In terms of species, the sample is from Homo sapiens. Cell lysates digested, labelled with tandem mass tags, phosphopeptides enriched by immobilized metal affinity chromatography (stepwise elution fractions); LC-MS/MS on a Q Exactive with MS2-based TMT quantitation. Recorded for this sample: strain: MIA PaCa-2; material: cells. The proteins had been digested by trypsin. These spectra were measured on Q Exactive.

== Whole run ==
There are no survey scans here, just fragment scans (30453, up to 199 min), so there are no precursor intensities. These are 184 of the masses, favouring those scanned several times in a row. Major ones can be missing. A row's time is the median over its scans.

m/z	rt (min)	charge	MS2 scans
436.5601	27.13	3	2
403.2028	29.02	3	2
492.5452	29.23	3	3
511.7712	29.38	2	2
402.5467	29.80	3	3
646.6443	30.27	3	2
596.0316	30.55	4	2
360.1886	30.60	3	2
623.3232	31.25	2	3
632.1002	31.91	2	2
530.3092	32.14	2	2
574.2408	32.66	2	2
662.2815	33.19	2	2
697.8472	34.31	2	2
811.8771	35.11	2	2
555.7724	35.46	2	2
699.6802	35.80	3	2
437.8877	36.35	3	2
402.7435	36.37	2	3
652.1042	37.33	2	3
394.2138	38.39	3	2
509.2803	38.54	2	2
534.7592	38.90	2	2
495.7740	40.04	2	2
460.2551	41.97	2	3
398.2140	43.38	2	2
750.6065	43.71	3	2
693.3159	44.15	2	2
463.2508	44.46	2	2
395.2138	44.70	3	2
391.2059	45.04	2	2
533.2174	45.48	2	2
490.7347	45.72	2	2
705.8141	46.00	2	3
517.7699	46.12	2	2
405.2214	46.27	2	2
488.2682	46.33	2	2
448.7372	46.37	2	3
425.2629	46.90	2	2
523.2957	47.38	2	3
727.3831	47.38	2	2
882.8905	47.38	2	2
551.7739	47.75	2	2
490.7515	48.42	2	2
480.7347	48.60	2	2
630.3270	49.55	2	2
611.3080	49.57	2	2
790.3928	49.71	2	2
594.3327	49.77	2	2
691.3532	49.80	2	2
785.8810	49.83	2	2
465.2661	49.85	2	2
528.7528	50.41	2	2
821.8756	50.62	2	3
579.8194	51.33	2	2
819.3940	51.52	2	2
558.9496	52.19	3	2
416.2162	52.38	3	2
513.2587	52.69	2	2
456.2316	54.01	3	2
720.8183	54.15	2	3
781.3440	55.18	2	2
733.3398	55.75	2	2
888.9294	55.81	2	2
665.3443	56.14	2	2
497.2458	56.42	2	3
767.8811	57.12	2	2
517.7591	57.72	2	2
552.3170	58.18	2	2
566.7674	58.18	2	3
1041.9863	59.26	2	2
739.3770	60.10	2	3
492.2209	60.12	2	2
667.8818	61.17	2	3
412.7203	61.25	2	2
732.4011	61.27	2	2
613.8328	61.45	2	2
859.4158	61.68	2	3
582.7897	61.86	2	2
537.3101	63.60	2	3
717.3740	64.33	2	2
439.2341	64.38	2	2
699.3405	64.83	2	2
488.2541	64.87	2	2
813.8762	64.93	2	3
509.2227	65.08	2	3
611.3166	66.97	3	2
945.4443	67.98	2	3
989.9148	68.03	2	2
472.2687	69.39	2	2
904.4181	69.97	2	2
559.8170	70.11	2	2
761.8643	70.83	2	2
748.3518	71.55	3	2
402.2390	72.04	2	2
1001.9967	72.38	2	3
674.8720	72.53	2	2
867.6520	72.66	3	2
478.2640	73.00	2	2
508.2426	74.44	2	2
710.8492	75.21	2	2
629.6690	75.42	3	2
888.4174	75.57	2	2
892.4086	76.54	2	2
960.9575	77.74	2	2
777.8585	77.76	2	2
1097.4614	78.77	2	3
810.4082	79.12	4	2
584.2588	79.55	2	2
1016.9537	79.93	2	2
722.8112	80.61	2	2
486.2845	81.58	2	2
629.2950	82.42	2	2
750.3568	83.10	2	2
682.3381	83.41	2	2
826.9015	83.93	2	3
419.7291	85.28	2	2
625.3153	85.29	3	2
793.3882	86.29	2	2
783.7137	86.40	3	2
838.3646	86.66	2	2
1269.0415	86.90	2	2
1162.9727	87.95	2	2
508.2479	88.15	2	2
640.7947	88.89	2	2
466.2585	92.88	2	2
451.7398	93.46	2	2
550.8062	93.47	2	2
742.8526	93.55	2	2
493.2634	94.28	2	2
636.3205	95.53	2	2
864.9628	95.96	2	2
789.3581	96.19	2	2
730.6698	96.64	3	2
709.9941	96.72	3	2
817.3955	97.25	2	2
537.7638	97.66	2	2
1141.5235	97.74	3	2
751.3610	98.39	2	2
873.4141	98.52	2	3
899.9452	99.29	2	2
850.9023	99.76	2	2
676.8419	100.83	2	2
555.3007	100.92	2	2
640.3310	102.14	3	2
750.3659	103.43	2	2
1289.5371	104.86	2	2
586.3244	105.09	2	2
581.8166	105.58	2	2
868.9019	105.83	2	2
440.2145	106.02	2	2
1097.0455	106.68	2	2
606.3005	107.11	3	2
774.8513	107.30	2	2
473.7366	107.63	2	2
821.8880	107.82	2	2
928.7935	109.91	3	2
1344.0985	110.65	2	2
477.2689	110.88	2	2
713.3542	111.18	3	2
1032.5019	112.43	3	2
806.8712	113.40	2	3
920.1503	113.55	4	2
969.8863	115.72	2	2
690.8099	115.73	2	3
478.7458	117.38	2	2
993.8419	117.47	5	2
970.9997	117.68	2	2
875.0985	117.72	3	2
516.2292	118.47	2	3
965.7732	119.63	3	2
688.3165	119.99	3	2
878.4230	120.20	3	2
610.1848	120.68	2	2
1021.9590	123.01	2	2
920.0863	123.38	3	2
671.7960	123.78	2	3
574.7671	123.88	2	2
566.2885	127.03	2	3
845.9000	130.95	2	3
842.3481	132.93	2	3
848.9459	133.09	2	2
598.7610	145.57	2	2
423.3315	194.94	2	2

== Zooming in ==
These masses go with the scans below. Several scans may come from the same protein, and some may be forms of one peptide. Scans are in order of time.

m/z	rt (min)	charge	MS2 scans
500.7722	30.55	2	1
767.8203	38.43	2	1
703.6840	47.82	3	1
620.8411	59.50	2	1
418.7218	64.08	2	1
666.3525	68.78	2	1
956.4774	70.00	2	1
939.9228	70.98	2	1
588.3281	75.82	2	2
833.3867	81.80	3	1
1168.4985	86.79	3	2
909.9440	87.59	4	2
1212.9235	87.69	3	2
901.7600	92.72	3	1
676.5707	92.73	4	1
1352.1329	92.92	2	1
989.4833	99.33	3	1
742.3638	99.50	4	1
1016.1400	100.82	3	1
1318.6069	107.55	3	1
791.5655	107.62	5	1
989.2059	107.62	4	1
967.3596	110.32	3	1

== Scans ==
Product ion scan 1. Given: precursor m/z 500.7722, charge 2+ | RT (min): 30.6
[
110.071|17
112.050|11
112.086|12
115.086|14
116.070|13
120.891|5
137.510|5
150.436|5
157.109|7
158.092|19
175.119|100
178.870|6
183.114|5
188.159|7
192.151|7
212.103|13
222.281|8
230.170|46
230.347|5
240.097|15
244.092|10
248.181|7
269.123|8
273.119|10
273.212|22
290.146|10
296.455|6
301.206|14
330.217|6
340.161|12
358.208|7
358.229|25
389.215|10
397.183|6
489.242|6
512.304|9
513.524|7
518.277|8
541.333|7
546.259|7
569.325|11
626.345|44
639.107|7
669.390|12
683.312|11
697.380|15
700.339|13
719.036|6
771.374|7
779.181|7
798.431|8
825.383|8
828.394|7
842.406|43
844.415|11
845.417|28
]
Best hit: [TMT6plex]-AGPGGGAER (99%)
Source protein: Peroxisomal leader peptide-processing protease (TYSND1, Q2T9J0) (or a close relative)
Matched peaks: y1 (175.119), y5 (489.242), y6 (546.259), y8 (700.339), b1 (301.206), b2 (358.229), b4 (512.304), b5 (569.325), b6 (626.345), b7 (697.380), y1-H2O (157.109), y1-NH3 (158.092), y8-NH3 (683.312), a1 (273.212), a5 (541.333), a7 (669.390), int GPG (212.103), int GPGG (269.123), int PGGGA (340.161), R-NH3 immonium (112.086), intact tag (230.170)

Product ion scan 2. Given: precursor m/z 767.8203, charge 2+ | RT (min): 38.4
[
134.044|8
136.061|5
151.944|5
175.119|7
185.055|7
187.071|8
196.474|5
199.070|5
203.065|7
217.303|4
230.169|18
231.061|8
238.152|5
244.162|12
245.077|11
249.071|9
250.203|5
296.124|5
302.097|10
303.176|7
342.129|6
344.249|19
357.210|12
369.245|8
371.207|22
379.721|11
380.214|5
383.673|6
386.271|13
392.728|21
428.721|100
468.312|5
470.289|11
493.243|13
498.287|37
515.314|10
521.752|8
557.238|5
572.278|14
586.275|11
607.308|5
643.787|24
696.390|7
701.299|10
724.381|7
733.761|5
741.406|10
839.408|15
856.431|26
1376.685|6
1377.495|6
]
Best hit: [TMT6plex]-REPEDEGEDDD (99%)
Source protein: Acidic leucine-rich nuclear phosphoprotein 32 family member A (ANP32A, P39687)
Matched peaks: y1 (134.044), y2 (249.071), b1 (386.271), b2 (515.314), b4 (741.406), b5 (856.431), b5^2 (428.721), b6^2 (493.243), b7^2 (521.752), b8^2 (586.275), b9^2 (643.787), b10^2 (701.299), y2-H2O (231.061), b2-NH3 (498.287), b4-NH3 (724.381), b5-NH3 (839.408), int EG (187.071), int ED (245.077), int DEG (302.097), int PED (342.129), intact tag (230.169)

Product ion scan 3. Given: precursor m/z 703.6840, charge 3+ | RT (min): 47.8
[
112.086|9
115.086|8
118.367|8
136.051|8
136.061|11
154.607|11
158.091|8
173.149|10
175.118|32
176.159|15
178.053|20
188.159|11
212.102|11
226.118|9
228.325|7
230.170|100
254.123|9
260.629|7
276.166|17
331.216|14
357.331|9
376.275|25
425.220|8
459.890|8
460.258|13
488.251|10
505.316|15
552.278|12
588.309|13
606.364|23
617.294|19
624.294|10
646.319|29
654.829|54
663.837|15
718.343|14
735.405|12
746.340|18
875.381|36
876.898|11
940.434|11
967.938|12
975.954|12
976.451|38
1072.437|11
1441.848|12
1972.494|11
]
Best hit: [TMT6plex]-EEEEETNRQETEK[TMT6plex] (98%)
Source protein: Kinesin-like protein KIF20B (KIF20B, Q96Q89)
Matched peaks: y1 (376.275), y2 (505.316), y3 (606.364), y4 (735.405), b2 (488.251), b3 (617.294), b4 (746.340), b5 (875.381), a1 (331.216), a2 (460.258), a4 (718.343), R-NH3 immonium (112.086), intact tag (230.170)

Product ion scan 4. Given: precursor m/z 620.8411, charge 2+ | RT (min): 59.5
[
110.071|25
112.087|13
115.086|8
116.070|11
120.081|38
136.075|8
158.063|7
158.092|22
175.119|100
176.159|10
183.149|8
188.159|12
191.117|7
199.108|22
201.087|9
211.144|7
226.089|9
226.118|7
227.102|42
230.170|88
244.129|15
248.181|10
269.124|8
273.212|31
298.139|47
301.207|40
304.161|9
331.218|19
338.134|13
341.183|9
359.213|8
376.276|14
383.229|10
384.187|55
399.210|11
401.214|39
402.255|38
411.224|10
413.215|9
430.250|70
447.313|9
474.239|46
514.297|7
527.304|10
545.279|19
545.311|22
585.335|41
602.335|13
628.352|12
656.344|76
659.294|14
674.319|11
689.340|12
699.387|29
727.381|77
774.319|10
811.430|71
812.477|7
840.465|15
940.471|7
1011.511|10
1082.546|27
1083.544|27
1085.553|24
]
Best hit: [TMT6plex]-AEPEAIPER (99%)
Source protein: BLOC-2 complex member HPS3 (HPS3, Q969F9)
Matched peaks: y1 (175.119), y2 (304.161), y3 (401.214), y4 (514.297), y5 (585.335), y7 (811.430), y8 (940.471), b1 (301.207), b2 (430.250), b3 (527.304), b4 (656.344), b5 (727.381), b6 (840.465), y1-NH3 (158.092), y3-NH3 (384.187), a1 (273.212), a2 (402.255), a4 (628.352), a5 (699.387), int IP-CO (183.149), int EP-CO (199.108), int EA (201.087), int IP (211.144), int EP (227.102), int PEA (298.139), int PEAI (411.224), R-NH3 immonium (112.087), intact tag (230.170)

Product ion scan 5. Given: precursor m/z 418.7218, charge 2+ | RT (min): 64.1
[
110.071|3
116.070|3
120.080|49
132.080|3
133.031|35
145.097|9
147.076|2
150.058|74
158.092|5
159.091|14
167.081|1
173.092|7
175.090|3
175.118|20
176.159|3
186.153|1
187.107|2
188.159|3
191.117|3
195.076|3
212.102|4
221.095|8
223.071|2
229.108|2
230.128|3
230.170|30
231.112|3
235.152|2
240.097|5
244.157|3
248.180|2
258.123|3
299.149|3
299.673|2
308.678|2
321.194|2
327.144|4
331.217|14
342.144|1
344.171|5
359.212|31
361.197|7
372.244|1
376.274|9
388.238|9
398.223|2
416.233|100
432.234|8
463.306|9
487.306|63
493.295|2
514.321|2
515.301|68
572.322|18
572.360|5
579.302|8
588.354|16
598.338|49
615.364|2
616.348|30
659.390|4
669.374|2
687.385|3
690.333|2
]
Best hit: no confident match

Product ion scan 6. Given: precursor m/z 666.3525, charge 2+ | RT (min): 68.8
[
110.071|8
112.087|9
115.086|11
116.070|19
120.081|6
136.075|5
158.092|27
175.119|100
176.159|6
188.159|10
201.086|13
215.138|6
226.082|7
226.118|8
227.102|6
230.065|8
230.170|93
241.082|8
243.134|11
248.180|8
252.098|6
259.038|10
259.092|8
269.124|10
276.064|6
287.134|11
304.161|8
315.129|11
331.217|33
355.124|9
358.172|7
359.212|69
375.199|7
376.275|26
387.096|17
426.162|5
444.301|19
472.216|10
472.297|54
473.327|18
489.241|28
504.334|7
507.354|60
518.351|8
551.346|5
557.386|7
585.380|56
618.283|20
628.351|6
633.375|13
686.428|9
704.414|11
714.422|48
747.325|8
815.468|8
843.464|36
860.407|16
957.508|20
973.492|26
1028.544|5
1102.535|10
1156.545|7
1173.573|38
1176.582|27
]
Best hit: [TMT6plex]-EILEENAER (99%)
Source protein: Kinesin-like protein KIF20B (KIF20B, Q96Q89)
Matched peaks: y1 (175.119), y2 (304.161), y3 (375.199), y4 (489.241), y5 (618.283), y6 (747.325), y7 (860.407), y8 (973.492), b1 (359.212), b2 (472.297), b3 (585.380), b4 (714.422), b5 (843.464), b6 (957.508), b7 (1028.544), y1-NH3 (158.092), y2-NH3 (287.134), y3-NH3 (358.172), y4-NH3 (472.216), a1 (331.217), a2 (444.301), a3 (557.386), a4 (686.428), a5 (815.468), int AE (201.086), int LE-CO (215.138), int EE-H2O (241.082), int LE (243.134), int EE (259.092), int ENA (315.129), R-NH3 immonium (112.087), intact tag (230.170)

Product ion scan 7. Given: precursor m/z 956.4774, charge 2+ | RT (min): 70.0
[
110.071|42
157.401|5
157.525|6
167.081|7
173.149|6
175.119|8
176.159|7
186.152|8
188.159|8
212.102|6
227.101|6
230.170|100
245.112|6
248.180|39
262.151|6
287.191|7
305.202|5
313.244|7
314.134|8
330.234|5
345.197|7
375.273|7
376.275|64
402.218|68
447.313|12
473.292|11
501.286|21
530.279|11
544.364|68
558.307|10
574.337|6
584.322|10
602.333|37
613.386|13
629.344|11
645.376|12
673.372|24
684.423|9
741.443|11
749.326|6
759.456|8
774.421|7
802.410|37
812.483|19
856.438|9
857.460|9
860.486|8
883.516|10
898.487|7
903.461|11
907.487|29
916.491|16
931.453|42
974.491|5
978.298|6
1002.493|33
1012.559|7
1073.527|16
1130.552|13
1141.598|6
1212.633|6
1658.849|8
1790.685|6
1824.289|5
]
Best hit: [TMT6plex]-GDVTAEEAAGAS[Phospho]PAK[TMT6plex] (99%)
Source protein: MARCKS-related protein (MARCKSL1, P49006)
Matched peaks: y1 (376.275), y2 (447.313), y3 (544.364), b1 (287.191), b2 (402.218), b3 (501.286), b4 (602.333), b5 (673.372), b6 (802.410), b7 (931.453), b8 (1002.493), b9 (1073.527), b10 (1130.552), y4-H3PO4 (613.386), y5-H3PO4 (684.423), y6-H3PO4 (741.443), y7-H3PO4 (812.483), y8-H3PO4 (883.516), y9-H3PO4 (1012.559), y10-H3PO4 (1141.598), y11-H3PO4 (1212.633), b4-H2O (584.322), a3 (473.292), a4 (574.337), a5 (645.376), a6 (774.421), a7 (903.461), a8 (974.491), precursor-H3PO4^2 (907.487), intact tag (230.170)

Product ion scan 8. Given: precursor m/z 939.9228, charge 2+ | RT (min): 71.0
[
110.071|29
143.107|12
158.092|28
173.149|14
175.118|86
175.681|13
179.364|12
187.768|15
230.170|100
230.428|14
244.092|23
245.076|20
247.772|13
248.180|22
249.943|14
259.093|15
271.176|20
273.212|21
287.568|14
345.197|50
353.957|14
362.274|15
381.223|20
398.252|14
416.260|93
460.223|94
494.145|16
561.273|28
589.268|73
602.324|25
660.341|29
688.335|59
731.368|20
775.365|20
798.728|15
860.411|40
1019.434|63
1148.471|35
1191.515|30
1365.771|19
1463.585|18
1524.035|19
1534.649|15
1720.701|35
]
Best hit: [TMT6plex]-DDEVSEDEEADQLR (99%)
Source protein: Peroxisomal leader peptide-processing protease (TYSND1, Q2T9J0)
Matched peaks: y1 (175.118), y3 (416.260), y5 (602.324), y6 (731.368), y7 (860.411), y10 (1191.515), y13 (1534.649), b1 (345.197), b2 (460.223), b3 (589.268), b4 (688.335), b5 (775.365), b7 (1019.434), b8 (1148.471), b11 (1463.585), y1-NH3 (158.092), y2-NH3 (271.176), y3-H2O (398.252), a3 (561.273), a4 (660.341), int DQ (244.092), int DE (245.076), int EE (259.093), intact tag (230.170)

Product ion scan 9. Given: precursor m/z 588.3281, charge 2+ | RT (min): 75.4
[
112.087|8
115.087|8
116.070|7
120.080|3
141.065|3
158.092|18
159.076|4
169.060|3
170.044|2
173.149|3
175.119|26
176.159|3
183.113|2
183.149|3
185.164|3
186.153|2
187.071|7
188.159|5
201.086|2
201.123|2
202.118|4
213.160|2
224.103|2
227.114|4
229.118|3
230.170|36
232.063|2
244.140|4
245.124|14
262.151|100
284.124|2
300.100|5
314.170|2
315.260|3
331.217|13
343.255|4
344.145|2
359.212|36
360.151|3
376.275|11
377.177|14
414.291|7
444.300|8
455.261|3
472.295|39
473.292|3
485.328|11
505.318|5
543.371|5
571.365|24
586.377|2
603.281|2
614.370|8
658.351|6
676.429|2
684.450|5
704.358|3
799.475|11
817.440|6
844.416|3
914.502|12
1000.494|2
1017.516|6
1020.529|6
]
Best hit: [TMT6plex]-ELVLDN[Deamidated]SR (99%)
Source protein: Acidic leucine-rich nuclear phosphoprotein 32 family member A (ANP32A, P39687)
Matched peaks: y1 (175.119), y2 (262.151), y3 (377.177), y6 (704.358), y7 (817.440), b1 (359.212), b2 (472.295), b3 (571.365), b4 (684.450), b5 (799.475), b6 (914.502), y1-NH3 (158.092), y2-H2O (244.140), y2-NH3 (245.124), y3-NH3 (360.151), a1 (331.217), a2 (444.300), a3 (543.371), int LV-CO (185.164), int LD-CO (201.123), int LV (213.160), int LD (229.118), int LDN[Deamidated] (344.145), R-NH3 immonium (112.087), intact tag (230.170)

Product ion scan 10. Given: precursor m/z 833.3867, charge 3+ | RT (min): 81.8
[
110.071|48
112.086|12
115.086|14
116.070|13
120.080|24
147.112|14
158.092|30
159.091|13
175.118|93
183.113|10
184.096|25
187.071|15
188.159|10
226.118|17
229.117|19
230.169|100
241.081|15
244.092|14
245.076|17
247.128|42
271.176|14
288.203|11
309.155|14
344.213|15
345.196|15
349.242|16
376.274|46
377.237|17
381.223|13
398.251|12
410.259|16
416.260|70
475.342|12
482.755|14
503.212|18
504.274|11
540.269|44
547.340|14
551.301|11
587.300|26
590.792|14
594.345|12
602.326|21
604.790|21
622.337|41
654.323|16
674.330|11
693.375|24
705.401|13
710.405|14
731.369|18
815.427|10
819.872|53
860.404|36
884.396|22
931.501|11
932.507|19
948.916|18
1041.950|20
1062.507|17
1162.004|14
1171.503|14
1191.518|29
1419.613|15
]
Against scan 8, the neutral mass is about 619.31 Da heavier. Shared peaks include scan 8's y1, y3, y5, y6, y7 and y10.
Best hit: [TMT6plex]-FSSAARDDEVSEDEEADQLR (99%)
Source protein: Peroxisomal leader peptide-processing protease (TYSND1, Q2T9J0)
Matched peaks: y1 (175.118), y2 (288.203), y3 (416.260), y5 (602.326), y6 (731.369), y7 (860.404), y10 (1191.518), y12 (1419.613), b1 (377.237), b3 (551.301), b4 (622.337), b5 (693.375), b7^2 (482.755), b8^2 (540.269), b9^2 (604.790), b10^2 (654.323), b13^2 (819.872), b14^2 (884.396), b15^2 (948.916), b17^2 (1041.950), y1-NH3 (158.092), y2-NH3 (271.176), y3-H2O (398.251), b8-NH3 (1062.507), a1 (349.242), a4 (594.345), int AD (187.071), int EV (229.117), int DQ (244.092), int DE (245.076), R-NH3 immonium (112.086), F immonium (120.080), intact tag (230.169)

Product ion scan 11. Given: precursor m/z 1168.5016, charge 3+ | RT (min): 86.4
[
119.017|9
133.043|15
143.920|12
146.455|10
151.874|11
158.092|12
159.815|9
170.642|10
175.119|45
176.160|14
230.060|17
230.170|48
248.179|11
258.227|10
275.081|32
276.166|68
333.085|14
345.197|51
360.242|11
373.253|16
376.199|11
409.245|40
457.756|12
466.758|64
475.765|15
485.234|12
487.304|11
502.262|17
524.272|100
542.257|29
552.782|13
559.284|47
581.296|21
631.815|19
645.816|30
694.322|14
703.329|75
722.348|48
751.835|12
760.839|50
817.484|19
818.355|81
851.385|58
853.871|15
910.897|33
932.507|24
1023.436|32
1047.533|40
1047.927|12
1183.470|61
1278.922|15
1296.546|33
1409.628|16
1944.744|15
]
Best hit: [TMT6plex]-DK[TMT6plex]DDDGGEDDDANC[Carbamidomethyl]NLIC[Carbamidomethyl]GDEYGPETR (99%)
Source protein: ATP-dependent RNA helicase A (DHX9, Q08211)
Matched peaks: y1 (175.119), y2 (276.166), y4 (502.262), y5 (559.284), y6 (722.348), y7 (851.385), y9 (1023.436), y10 (1183.470), y11 (1296.546), y12 (1409.628), b1 (345.197), b3 (817.484), b3^2 (409.245), b4 (932.507), b4^2 (466.758), b5 (1047.533), b5^2 (524.272), b6^2 (552.782), b7^2 (581.296), b8^2 (645.816), b9^2 (703.329), b10^2 (760.839), b11^2 (818.355), b12^2 (853.871), b13^2 (910.897), b15^2 (1047.927), y1-NH3 (158.092), y4-NH3 (485.234), y5-NH3 (542.257), b4-H2O^2 (457.756), b9-H2O^2 (694.322), b10-H2O^2 (751.835), int NC[Carbamidomethyl] (275.081), int C[Carbamidomethyl]GD (333.085), C(cam) immonium (133.043), intact tag (230.170)

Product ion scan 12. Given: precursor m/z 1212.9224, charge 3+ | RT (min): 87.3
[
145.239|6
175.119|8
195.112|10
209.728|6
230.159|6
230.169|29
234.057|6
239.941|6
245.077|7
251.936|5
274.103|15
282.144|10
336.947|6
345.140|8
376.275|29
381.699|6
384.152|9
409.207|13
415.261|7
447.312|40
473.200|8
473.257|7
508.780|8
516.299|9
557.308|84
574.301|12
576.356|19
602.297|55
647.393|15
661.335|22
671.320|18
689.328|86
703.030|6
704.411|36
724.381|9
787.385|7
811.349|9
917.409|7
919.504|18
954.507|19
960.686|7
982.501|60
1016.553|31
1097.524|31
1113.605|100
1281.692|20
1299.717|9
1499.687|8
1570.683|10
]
Best hit: [TMT6plex]-GEGESPPVN[Deamidated]GTDEAAGATGDAIEPAPPSQGAEAK[TMT6plex] (90%)
Source protein: MARCKS-related protein (MARCKSL1, P49006)
Matched peaks: y1 (376.275), y2 (447.312), y3 (576.356), y4 (647.393), y5 (704.411), y7 (919.504), y8 (1016.553), y8^2 (508.780), y9 (1113.605), y9^2 (557.308), y11 (1281.692), b3 (473.257), b4 (602.297), b5 (689.328), b8 (982.501), b9 (1097.524), b5-H2O (671.320), a4 (574.301), a5 (661.335), a8 (954.507), int PP (195.112), int DE (245.077), int GES (274.103), int SPP (282.144), int ATGD (345.140), int PPVN[Deamidated] (409.207), intact tag (230.169)

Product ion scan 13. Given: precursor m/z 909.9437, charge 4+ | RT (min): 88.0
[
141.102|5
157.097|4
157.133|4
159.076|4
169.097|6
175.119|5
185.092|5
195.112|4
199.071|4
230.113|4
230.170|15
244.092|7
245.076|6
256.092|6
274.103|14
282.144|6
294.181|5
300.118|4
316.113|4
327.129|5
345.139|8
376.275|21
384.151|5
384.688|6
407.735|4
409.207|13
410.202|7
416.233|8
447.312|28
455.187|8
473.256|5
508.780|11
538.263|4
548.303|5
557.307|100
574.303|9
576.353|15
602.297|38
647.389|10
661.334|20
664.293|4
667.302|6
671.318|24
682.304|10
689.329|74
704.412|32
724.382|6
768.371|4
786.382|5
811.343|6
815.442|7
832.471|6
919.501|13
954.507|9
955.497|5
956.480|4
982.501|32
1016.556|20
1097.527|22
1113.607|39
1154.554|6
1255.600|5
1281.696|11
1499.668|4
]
Same neutral mass as scan 12, at another charge. Recurring here: that scan's y4, y5, y7, y8, y8^2, y9, y9^2 and y11.
Best hit: [TMT6plex]-GEGESPPVN[Deamidated]GTDEAAGATGDAIEPAPPSQGAEAK[TMT6plex] (99%)
Source protein: MARCKS-related protein (MARCKSL1, P49006)
Matched peaks: y1 (376.275), y2 (447.312), y3 (576.353), y4 (647.389), y5 (704.412), y6 (832.471), y7 (919.501), y8 (1016.556), y8^2 (508.780), y9 (1113.607), y9^2 (557.307), y11 (1281.696), b2 (416.233), b3 (473.256), b4 (602.297), b5 (689.329), b6 (786.382), b8 (982.501), b9 (1097.527), b10 (1154.554), b11 (1255.600), b13 (1499.668), y6-NH3 (815.442), y6-H2O^2 (407.735), y9-H2O^2 (548.303), b5-H2O (671.318), b6-H2O (768.371), a4 (574.303), a5 (661.334), a8 (954.507), int PA-CO (141.102), int SP-CO (157.097), int GT (159.076), int PA (169.097), int SP (185.092), int PP (195.112), int GAT (230.113), int GDA (244.092), int DE (245.076), int GES-H2O (256.092), int GES (274.103), int SPP (282.144), int PPV (294.181), int EGE (316.113), int ATGD (345.139), int PPVN[Deamidated] (409.207), int PPSQ (410.202), int PPSQGA (538.263), intact tag (230.170)

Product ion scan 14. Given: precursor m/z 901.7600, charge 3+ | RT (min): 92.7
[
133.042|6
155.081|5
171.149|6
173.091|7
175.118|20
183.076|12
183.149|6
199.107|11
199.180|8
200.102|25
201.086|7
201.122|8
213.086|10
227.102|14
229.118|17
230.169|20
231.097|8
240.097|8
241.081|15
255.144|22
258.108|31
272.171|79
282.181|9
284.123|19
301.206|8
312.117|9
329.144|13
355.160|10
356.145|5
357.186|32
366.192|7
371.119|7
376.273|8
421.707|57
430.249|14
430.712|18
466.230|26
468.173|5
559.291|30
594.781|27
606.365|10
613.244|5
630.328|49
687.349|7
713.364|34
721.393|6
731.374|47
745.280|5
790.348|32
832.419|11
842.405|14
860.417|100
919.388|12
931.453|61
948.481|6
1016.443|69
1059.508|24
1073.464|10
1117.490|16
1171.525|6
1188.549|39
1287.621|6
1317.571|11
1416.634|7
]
Best hit: [TMT6plex]-AEEATEAQEVVEATPEGAC[Carbamidomethyl]TEPR (99%)
Source protein: Surfeit locus protein 6 (SURF6, O75683)
Matched peaks: y1 (175.118), y2 (272.171), y7 (790.348), y8 (919.388), y9 (1016.443), y10 (1117.490), y12 (1317.571), y13 (1416.634), b1 (301.206), b2 (430.249), b3 (559.291), b4 (630.328), b5 (731.374), b6 (860.417), b7 (931.453), b8 (1059.508), b9 (1188.549), b10 (1287.621), y2-NH3 (255.144), b5-H2O (713.364), b6-H2O (842.405), b9-NH3 (1171.525), a6 (832.419), int AT-H2O (155.081), int AT (173.091), int EA-H2O (183.076), int TP (199.107), int AQ (200.102), int EA (201.086), int EV-CO (201.122), int TE-H2O (213.086), int PE (227.102), int EV (229.118), int TE (231.097), int QE-H2O (240.097), int QE (258.108), int PEG (284.123), int EAQ (329.144), int PEGA (355.160), C(cam) immonium (133.042), intact tag (230.169)

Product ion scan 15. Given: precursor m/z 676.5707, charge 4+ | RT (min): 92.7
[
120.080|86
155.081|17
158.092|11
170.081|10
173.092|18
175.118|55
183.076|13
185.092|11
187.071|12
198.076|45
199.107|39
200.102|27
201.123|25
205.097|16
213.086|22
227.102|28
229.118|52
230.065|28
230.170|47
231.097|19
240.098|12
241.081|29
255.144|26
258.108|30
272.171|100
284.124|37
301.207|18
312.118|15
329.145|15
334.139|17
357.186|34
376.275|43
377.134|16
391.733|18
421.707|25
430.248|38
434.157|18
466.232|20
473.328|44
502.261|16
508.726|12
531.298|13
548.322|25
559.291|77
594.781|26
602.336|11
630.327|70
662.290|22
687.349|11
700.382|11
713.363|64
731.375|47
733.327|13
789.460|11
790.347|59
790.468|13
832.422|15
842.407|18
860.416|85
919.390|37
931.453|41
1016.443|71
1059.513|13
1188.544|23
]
Same neutral mass as scan 14, in a different charge state and at about the same time. The peaks in common include that scan's b7, b8, b9, y1, y2, y7, y8 and y9.
Best hit: [TMT6plex]-AEEATEAQEVVEATPEGAC[Carbamidomethyl]TEPR (99%)
Source protein: Surfeit locus protein 6 (SURF6, O75683)
Matched peaks: y1 (175.118), y2 (272.171), y4 (502.261), y5 (662.290), y6 (733.327), y7 (790.347), y8 (919.390), y9 (1016.443), y9^2 (508.726), b1 (301.207), b2 (430.248), b3 (559.291), b4 (630.327), b5 (731.375), b6 (860.416), b7 (931.453), b8 (1059.513), b9 (1188.544), y1-NH3 (158.092), y2-NH3 (255.144), b5-H2O (713.363), b6-H2O (842.407), a3 (531.298), a4 (602.336), a6 (832.422), int AT-H2O (155.081), int AT (173.092), int EG (187.071), int TP (199.107), int AQ (200.102), int EV-CO (201.123), int TE-H2O (213.086), int PE (227.102), int EV (229.118), int TE (231.097), int QE-H2O (240.098), int QE (258.108), int PEG (284.124), int EAQ (329.145), intact tag (230.170)

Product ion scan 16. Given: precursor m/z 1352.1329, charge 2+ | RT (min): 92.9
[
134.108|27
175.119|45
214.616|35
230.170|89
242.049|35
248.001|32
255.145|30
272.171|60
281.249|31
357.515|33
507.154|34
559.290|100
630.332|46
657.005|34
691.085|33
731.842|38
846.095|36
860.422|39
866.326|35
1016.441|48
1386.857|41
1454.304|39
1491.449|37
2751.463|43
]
Same neutral mass as scan 15, in a different charge state and at about the same time. Recurring here: scan 15's b3, b4, b6, y1, y2 and y9.
Best hit: [TMT6plex]-AEEATEAQEVVEATPEGAC[Carbamidomethyl]TEPR (90%)
Source protein: Surfeit locus protein 6 (SURF6, O75683)
Matched peaks: y1 (175.119), y2 (272.171), y9 (1016.441), b3 (559.290), b4 (630.332), b6 (860.422), y2-NH3 (255.145), intact tag (230.170)

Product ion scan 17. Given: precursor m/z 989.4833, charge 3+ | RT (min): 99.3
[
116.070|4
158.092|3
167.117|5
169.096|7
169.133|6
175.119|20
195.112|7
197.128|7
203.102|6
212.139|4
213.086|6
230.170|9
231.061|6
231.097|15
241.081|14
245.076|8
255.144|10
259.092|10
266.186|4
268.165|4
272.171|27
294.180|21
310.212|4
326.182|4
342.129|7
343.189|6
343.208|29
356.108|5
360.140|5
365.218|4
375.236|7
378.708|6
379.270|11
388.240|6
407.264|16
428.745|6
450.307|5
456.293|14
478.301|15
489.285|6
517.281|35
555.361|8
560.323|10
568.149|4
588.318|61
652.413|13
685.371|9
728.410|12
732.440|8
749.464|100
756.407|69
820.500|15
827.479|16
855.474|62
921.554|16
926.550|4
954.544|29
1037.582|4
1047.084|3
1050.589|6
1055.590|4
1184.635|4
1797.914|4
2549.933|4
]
Best hit: [TMT6plex]-GTEAPAVVTEEEDDDEETAPPVIAPR (99%)
Source protein: Serine/threonine-protein kinase PAK 2 (PAK2, Q13177)
Matched peaks: y1 (175.119), y2 (272.171), y3 (343.208), y4 (456.293), y5 (555.361), y6 (652.413), y7 (749.464), y7^2 (375.236), y8 (820.500), y9 (921.554), y10 (1050.589), b2 (388.240), b3 (517.281), b4 (588.318), b5 (685.371), b6 (756.407), b7 (855.474), b8 (954.544), b9 (1055.590), b10 (1184.635), y1-NH3 (158.092), y2-NH3 (255.144), y3-NH3 (326.182), y7-NH3 (732.440), b9-H2O (1037.582), a3 (489.285), a4 (560.323), a6 (728.410), a7 (827.479), a8 (926.550), int PP-CO (167.117), int AP (169.096), int PV-CO (169.133), int PP (195.112), int PV (197.128), int TE-CO (203.102), int TE-H2O (213.086), int DD (231.061), int TE (231.097), int EE-H2O (241.081), int ED (245.076), int EE (259.092), int PAV (268.165), int PPV (294.180), int PVI (310.212), int TEE-H2O (342.129), int TEE (360.140), int APPV (365.218), int PPVI (407.264), int PPVIA (478.301), intact tag (230.170)

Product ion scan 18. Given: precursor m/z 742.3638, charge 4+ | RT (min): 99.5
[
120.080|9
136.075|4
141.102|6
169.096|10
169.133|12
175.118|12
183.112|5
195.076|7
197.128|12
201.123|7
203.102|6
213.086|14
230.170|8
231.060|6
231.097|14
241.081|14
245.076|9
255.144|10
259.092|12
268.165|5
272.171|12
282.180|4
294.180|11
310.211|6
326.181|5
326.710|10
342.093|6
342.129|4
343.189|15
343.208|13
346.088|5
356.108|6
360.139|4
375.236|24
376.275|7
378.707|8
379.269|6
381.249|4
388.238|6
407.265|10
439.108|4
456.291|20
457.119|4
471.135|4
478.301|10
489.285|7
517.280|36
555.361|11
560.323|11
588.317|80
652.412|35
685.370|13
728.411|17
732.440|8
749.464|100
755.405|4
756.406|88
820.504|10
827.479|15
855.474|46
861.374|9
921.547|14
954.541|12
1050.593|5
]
Same neutral mass as scan 17, at another charge and at about the same time. Shared peaks include that scan's y4, y5, y6, y7, y7^2, y8, y9 and y10.
Best hit: [TMT6plex]-GTEAPAVVTEEEDDDEETAPPVIAPR (99%)
Source protein: Serine/threonine-protein kinase PAK 2 (PAK2, Q13177)
Matched peaks: y1 (175.118), y2 (272.171), y3 (343.208), y4 (456.291), y5 (555.361), y6 (652.412), y6^2 (326.710), y7 (749.464), y7^2 (375.236), y8 (820.504), y9 (921.547), y10 (1050.593), b2 (388.238), b3 (517.280), b4 (588.317), b5 (685.370), b6 (756.406), b7 (855.474), b8 (954.541), y2-NH3 (255.144), y3-NH3 (326.181), y7-NH3 (732.440), a3 (489.285), a4 (560.323), a6 (728.411), a7 (827.479), int AP-CO (141.102), int AP (169.096), int PV-CO (169.133), int VT-H2O (183.112), int PV (197.128), int VT (201.123), int TE-CO (203.102), int TE-H2O (213.086), int DD (231.060), int TE (231.097), int EE-H2O (241.081), int ED (245.076), int EE (259.092), int PAV (268.165), int IAP (282.180), int PPV (294.180), int PVI (310.211), int TEE-H2O (342.129), int DDD (346.088), int TEE (360.139), int PVIA (381.249), int PPVI (407.265), int PPVIA (478.301), intact tag (230.170)

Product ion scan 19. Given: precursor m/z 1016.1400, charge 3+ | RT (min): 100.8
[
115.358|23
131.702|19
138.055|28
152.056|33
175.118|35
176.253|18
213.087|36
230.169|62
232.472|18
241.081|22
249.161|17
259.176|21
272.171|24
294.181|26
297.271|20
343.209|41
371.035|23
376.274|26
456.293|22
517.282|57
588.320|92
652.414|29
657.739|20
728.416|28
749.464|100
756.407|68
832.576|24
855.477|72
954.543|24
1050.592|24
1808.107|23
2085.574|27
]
Against scan 17, this peptide measures about 79.97 Da heavier. Recurring here: that scan's b8, y1, y2, y3, y4, y6, y7 and y10.
Best hit: [TMT6plex]-GTEAPAVVT[Phospho]EEEDDDEETAPPVIAPR (85%)
Source protein: Serine/threonine-protein kinase PAK 2 (PAK2, Q13177)
Matched peaks: y1 (175.118), y2 (272.171), y3 (343.209), y4 (456.293), y6 (652.414), y7 (749.464), y10 (1050.592), b3 (517.282), b4 (588.320), b6 (756.407), b7 (855.477), b8 (954.543), a6 (728.416), int PPV (294.181), intact tag (230.169)

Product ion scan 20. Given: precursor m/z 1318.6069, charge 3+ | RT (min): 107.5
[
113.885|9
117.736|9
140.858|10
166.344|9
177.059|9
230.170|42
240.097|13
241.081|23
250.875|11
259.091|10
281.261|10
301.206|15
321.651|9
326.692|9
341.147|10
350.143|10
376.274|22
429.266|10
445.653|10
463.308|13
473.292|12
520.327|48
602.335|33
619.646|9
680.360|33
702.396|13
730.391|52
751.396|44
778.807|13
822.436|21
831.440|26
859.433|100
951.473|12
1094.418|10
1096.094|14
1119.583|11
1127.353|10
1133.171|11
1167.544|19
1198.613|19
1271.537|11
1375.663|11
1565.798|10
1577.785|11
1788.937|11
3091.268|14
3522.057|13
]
Best hit: [TMT6plex]-AATEQEPLEGTEQTLDAEEEQEESEEAAC[Carbamidomethyl]GSK[TMT6plex] (90%)
Source protein: Activator of basal transcription 1 (ABT1, Q9ULW3)
Matched peaks: y1 (376.274), y2 (463.308), y3 (520.327), y4 (680.360), y5 (751.396), y6 (822.436), y7 (951.473), y9 (1167.544), b1 (301.206), b3 (473.292), b4 (602.335), b5 (730.391), b6 (859.433), b9 (1198.613), a5 (702.396), a6 (831.440), int EE-H2O (241.081), int EE (259.091), intact tag (230.170)

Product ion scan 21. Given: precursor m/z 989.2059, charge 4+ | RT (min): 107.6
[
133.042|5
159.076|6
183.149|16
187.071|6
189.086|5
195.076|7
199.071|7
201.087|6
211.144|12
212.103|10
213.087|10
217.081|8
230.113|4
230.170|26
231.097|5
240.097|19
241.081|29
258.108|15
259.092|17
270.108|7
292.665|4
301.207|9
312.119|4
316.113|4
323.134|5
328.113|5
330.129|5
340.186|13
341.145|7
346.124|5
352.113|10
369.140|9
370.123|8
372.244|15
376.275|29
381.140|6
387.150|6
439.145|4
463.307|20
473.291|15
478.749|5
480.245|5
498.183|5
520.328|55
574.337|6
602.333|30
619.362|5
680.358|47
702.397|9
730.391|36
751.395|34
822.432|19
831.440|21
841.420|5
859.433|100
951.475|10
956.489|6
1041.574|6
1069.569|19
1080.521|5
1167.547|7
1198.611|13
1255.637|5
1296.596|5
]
The same neutral mass as scan 20, at another charge and at about the same time. Shared peaks include that scan's y1, y2, y3, y4, y5, y6, y7 and y9.
Best hit: [TMT6plex]-AATEQEPLEGTEQTLDAEEEQEESEEAAC[Carbamidomethyl]GSK[TMT6plex] (99%)
Source protein: Activator of basal transcription 1 (ABT1, Q9ULW3)
Matched peaks: y1 (376.275), y2 (463.307), y3 (520.328), y4 (680.358), y5 (751.395), y6 (822.432), y7 (951.475), y8 (1080.521), y9 (1167.547), y10 (1296.596), b1 (301.207), b2 (372.244), b3 (473.291), b4 (602.333), b5 (730.391), b6 (859.433), b7 (956.489), b8 (1069.569), b9 (1198.611), b10 (1255.637), b6-H2O (841.420), a4 (574.337), a5 (702.397), a6 (831.440), a8 (1041.574), int GT (159.076), int PL-CO (183.149), int EG (187.071), int ES-CO (189.086), int ES-H2O (199.071), int AE (201.087), int PL (211.144), int QT-H2O (212.103), int TE-H2O (213.087), int ES (217.081), int QT (230.113), int TE (231.097), int EQ-H2O (240.097), int EE-H2O (241.081), int EQ (258.108), int EE (259.092), int AEE-H2O (312.119), int DAE (316.113), int EES-H2O (328.113), int AEE (330.129), int EPL (340.186), int EES (346.124), int EQE-H2O (369.140), int EQE (387.150), C(cam) immonium (133.042), intact tag (230.170)

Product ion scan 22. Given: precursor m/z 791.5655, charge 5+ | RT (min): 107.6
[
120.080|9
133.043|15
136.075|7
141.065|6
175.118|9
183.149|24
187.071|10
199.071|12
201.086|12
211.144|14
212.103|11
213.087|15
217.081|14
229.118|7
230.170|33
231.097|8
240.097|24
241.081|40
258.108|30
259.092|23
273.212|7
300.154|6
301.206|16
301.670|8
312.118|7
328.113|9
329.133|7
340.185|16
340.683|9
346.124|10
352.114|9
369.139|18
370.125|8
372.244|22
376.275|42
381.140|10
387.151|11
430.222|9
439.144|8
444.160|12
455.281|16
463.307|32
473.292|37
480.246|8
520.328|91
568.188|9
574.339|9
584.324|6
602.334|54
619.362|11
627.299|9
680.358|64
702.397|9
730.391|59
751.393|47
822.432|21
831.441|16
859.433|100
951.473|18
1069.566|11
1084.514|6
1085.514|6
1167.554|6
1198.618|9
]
The same neutral mass as scan 21, in a different charge state and at about the same time. The peaks in common include scan 21's y1, y2, y3, y4, y5, y6, y7 and y9.
Best hit: [TMT6plex]-AATEQEPLEGTEQTLDAEEEQEESEEAAC[Carbamidomethyl]GSK[TMT6plex] (99%)
Source protein: Activator of basal transcription 1 (ABT1, Q9ULW3)
Matched peaks: y1 (376.275), y2 (463.307), y3 (520.328), y4 (680.358), y4^2 (340.683), y5 (751.393), y6 (822.432), y7 (951.473), y9 (1167.554), b1 (301.206), b2 (372.244), b3 (473.292), b4 (602.334), b5 (730.391), b6 (859.433), b8 (1069.566), b9 (1198.618), b3-H2O (455.281), b4-H2O (584.324), a1 (273.212), a4 (574.339), a5 (702.397), a6 (831.441), int PL-CO (183.149), int EG (187.071), int ES-H2O (199.071), int AE (201.086), int PL (211.144), int TE-H2O (213.087), int ES (217.081), int LD (229.118), int TE (231.097), int EQ-H2O (240.097), int EE-H2O (241.081), int EQ (258.108), int EE (259.092), int LEG (300.154), int EES-H2O (328.113), int EPL (340.185), int EES (346.124), int EQE-H2O (369.139), int EQE (387.151), int PLEGTE (627.299), C(cam) immonium (133.043), intact tag (230.170)

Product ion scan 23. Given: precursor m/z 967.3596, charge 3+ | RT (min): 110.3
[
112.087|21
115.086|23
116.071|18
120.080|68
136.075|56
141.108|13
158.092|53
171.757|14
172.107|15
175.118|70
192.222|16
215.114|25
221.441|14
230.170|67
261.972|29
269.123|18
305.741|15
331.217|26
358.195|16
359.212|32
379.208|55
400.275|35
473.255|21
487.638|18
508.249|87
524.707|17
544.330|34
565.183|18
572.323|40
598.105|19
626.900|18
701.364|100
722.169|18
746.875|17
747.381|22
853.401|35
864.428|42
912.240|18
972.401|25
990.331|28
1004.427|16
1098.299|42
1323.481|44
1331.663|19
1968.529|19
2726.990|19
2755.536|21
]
Best hit: not identified

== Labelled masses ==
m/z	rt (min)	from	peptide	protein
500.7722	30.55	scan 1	[TMT6plex]-AGPGGGAER	TYSND1 (or a close relative)
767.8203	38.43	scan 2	[TMT6plex]-REPEDEGEDDD	ANP32A
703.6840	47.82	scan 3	[TMT6plex]-EEEEETNRQETEK[TMT6plex]	KIF20B
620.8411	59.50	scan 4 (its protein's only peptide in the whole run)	[TMT6plex]-AEPEAIPER	HPS3 (rests on one peptide)
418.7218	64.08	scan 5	unlabelled	-
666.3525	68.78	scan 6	[TMT6plex]-EILEENAER	KIF20B
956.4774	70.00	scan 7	[TMT6plex]-GDVTAEEAAGAS[Phospho]PAK[TMT6plex]	MARCKSL1
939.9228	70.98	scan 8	[TMT6plex]-DDEVSEDEEADQLR	TYSND1
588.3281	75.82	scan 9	[TMT6plex]-ELVLDN[Deamidated]SR	ANP32A
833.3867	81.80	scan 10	[TMT6plex]-FSSAARDDEVSEDEEADQLR	TYSND1
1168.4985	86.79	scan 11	[TMT6plex]-DK[TMT6plex]DDDGGEDDDANC[Carbamidomethyl]NLIC[Carbamidomethyl]GDEYGPETR	DHX9
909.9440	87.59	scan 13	[TMT6plex]-GEGESPPVN[Deamidated]GTDEAAGATGDAIEPAPPSQGAEAK[TMT6plex]	MARCKSL1
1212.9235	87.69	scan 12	[TMT6plex]-GEGESPPVN[Deamidated]GTDEAAGATGDAIEPAPPSQGAEAK[TMT6plex]	MARCKSL1
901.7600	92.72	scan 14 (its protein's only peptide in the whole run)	[TMT6plex]-AEEATEAQEVVEATPEGAC[Carbamidomethyl]TEPR	SURF6 (rests on one peptide)
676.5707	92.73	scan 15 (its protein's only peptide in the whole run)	[TMT6plex]-AEEATEAQEVVEATPEGAC[Carbamidomethyl]TEPR	SURF6 (rests on one peptide)
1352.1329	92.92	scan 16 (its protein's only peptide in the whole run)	[TMT6plex]-AEEATEAQEVVEATPEGAC[Carbamidomethyl]TEPR	SURF6 (rests on one peptide)
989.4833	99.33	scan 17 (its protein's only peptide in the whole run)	[TMT6plex]-GTEAPAVVTEEEDDDEETAPPVIAPR	PAK2 (rests on one peptide)
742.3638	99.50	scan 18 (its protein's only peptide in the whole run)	[TMT6plex]-GTEAPAVVTEEEDDDEETAPPVIAPR	PAK2 (rests on one peptide)
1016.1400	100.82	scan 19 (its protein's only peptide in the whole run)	[TMT6plex]-GTEAPAVVT[Phospho]EEEDDDEETAPPVIAPR	PAK2 (rests on one peptide)
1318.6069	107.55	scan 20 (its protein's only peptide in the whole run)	[TMT6plex]-AATEQEPLEGTEQTLDAEEEQEESEEAAC[Carbamidomethyl]GSK[TMT6plex]	ABT1 (rests on one peptide)
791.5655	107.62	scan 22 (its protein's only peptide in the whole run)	[TMT6plex]-AATEQEPLEGTEQTLDAEEEQEESEEAAC[Carbamidomethyl]GSK[TMT6plex]	ABT1 (rests on one peptide)
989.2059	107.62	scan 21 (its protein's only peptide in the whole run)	[TMT6plex]-AATEQEPLEGTEQTLDAEEEQEESEEAAC[Carbamidomethyl]GSK[TMT6plex]	ABT1 (rests on one peptide)
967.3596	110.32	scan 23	unlabelled	-

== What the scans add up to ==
- Scans 1, 8 and 10: 3 peptides of Peroxisomal leader peptide-processing protease (TYSND1, Q2T9J0). These scans cover residues 92-100 and 161-180 of its 566 residues. 1 of the peptides could also come from a close relative.
- Scans 2 and 9: 2 peptides of Acidic leucine-rich nuclear phosphoprotein 32 family member A (ANP32A, P39687). These scans cover residues 21-28 and 239-249 of its 249 residues.
- Scans 3 and 6: 2 peptides of Kinesin-like protein KIF20B (KIF20B, Q96Q89). These scans cover residues 629-637 and 1247-1259 of its 1820 residues.
- Scans 7, 12 and 13: 2 peptides of MARCKS-related protein (MARCKSL1, P49006). These scans cover residues 11-25 and 44-77 of its 195 residues.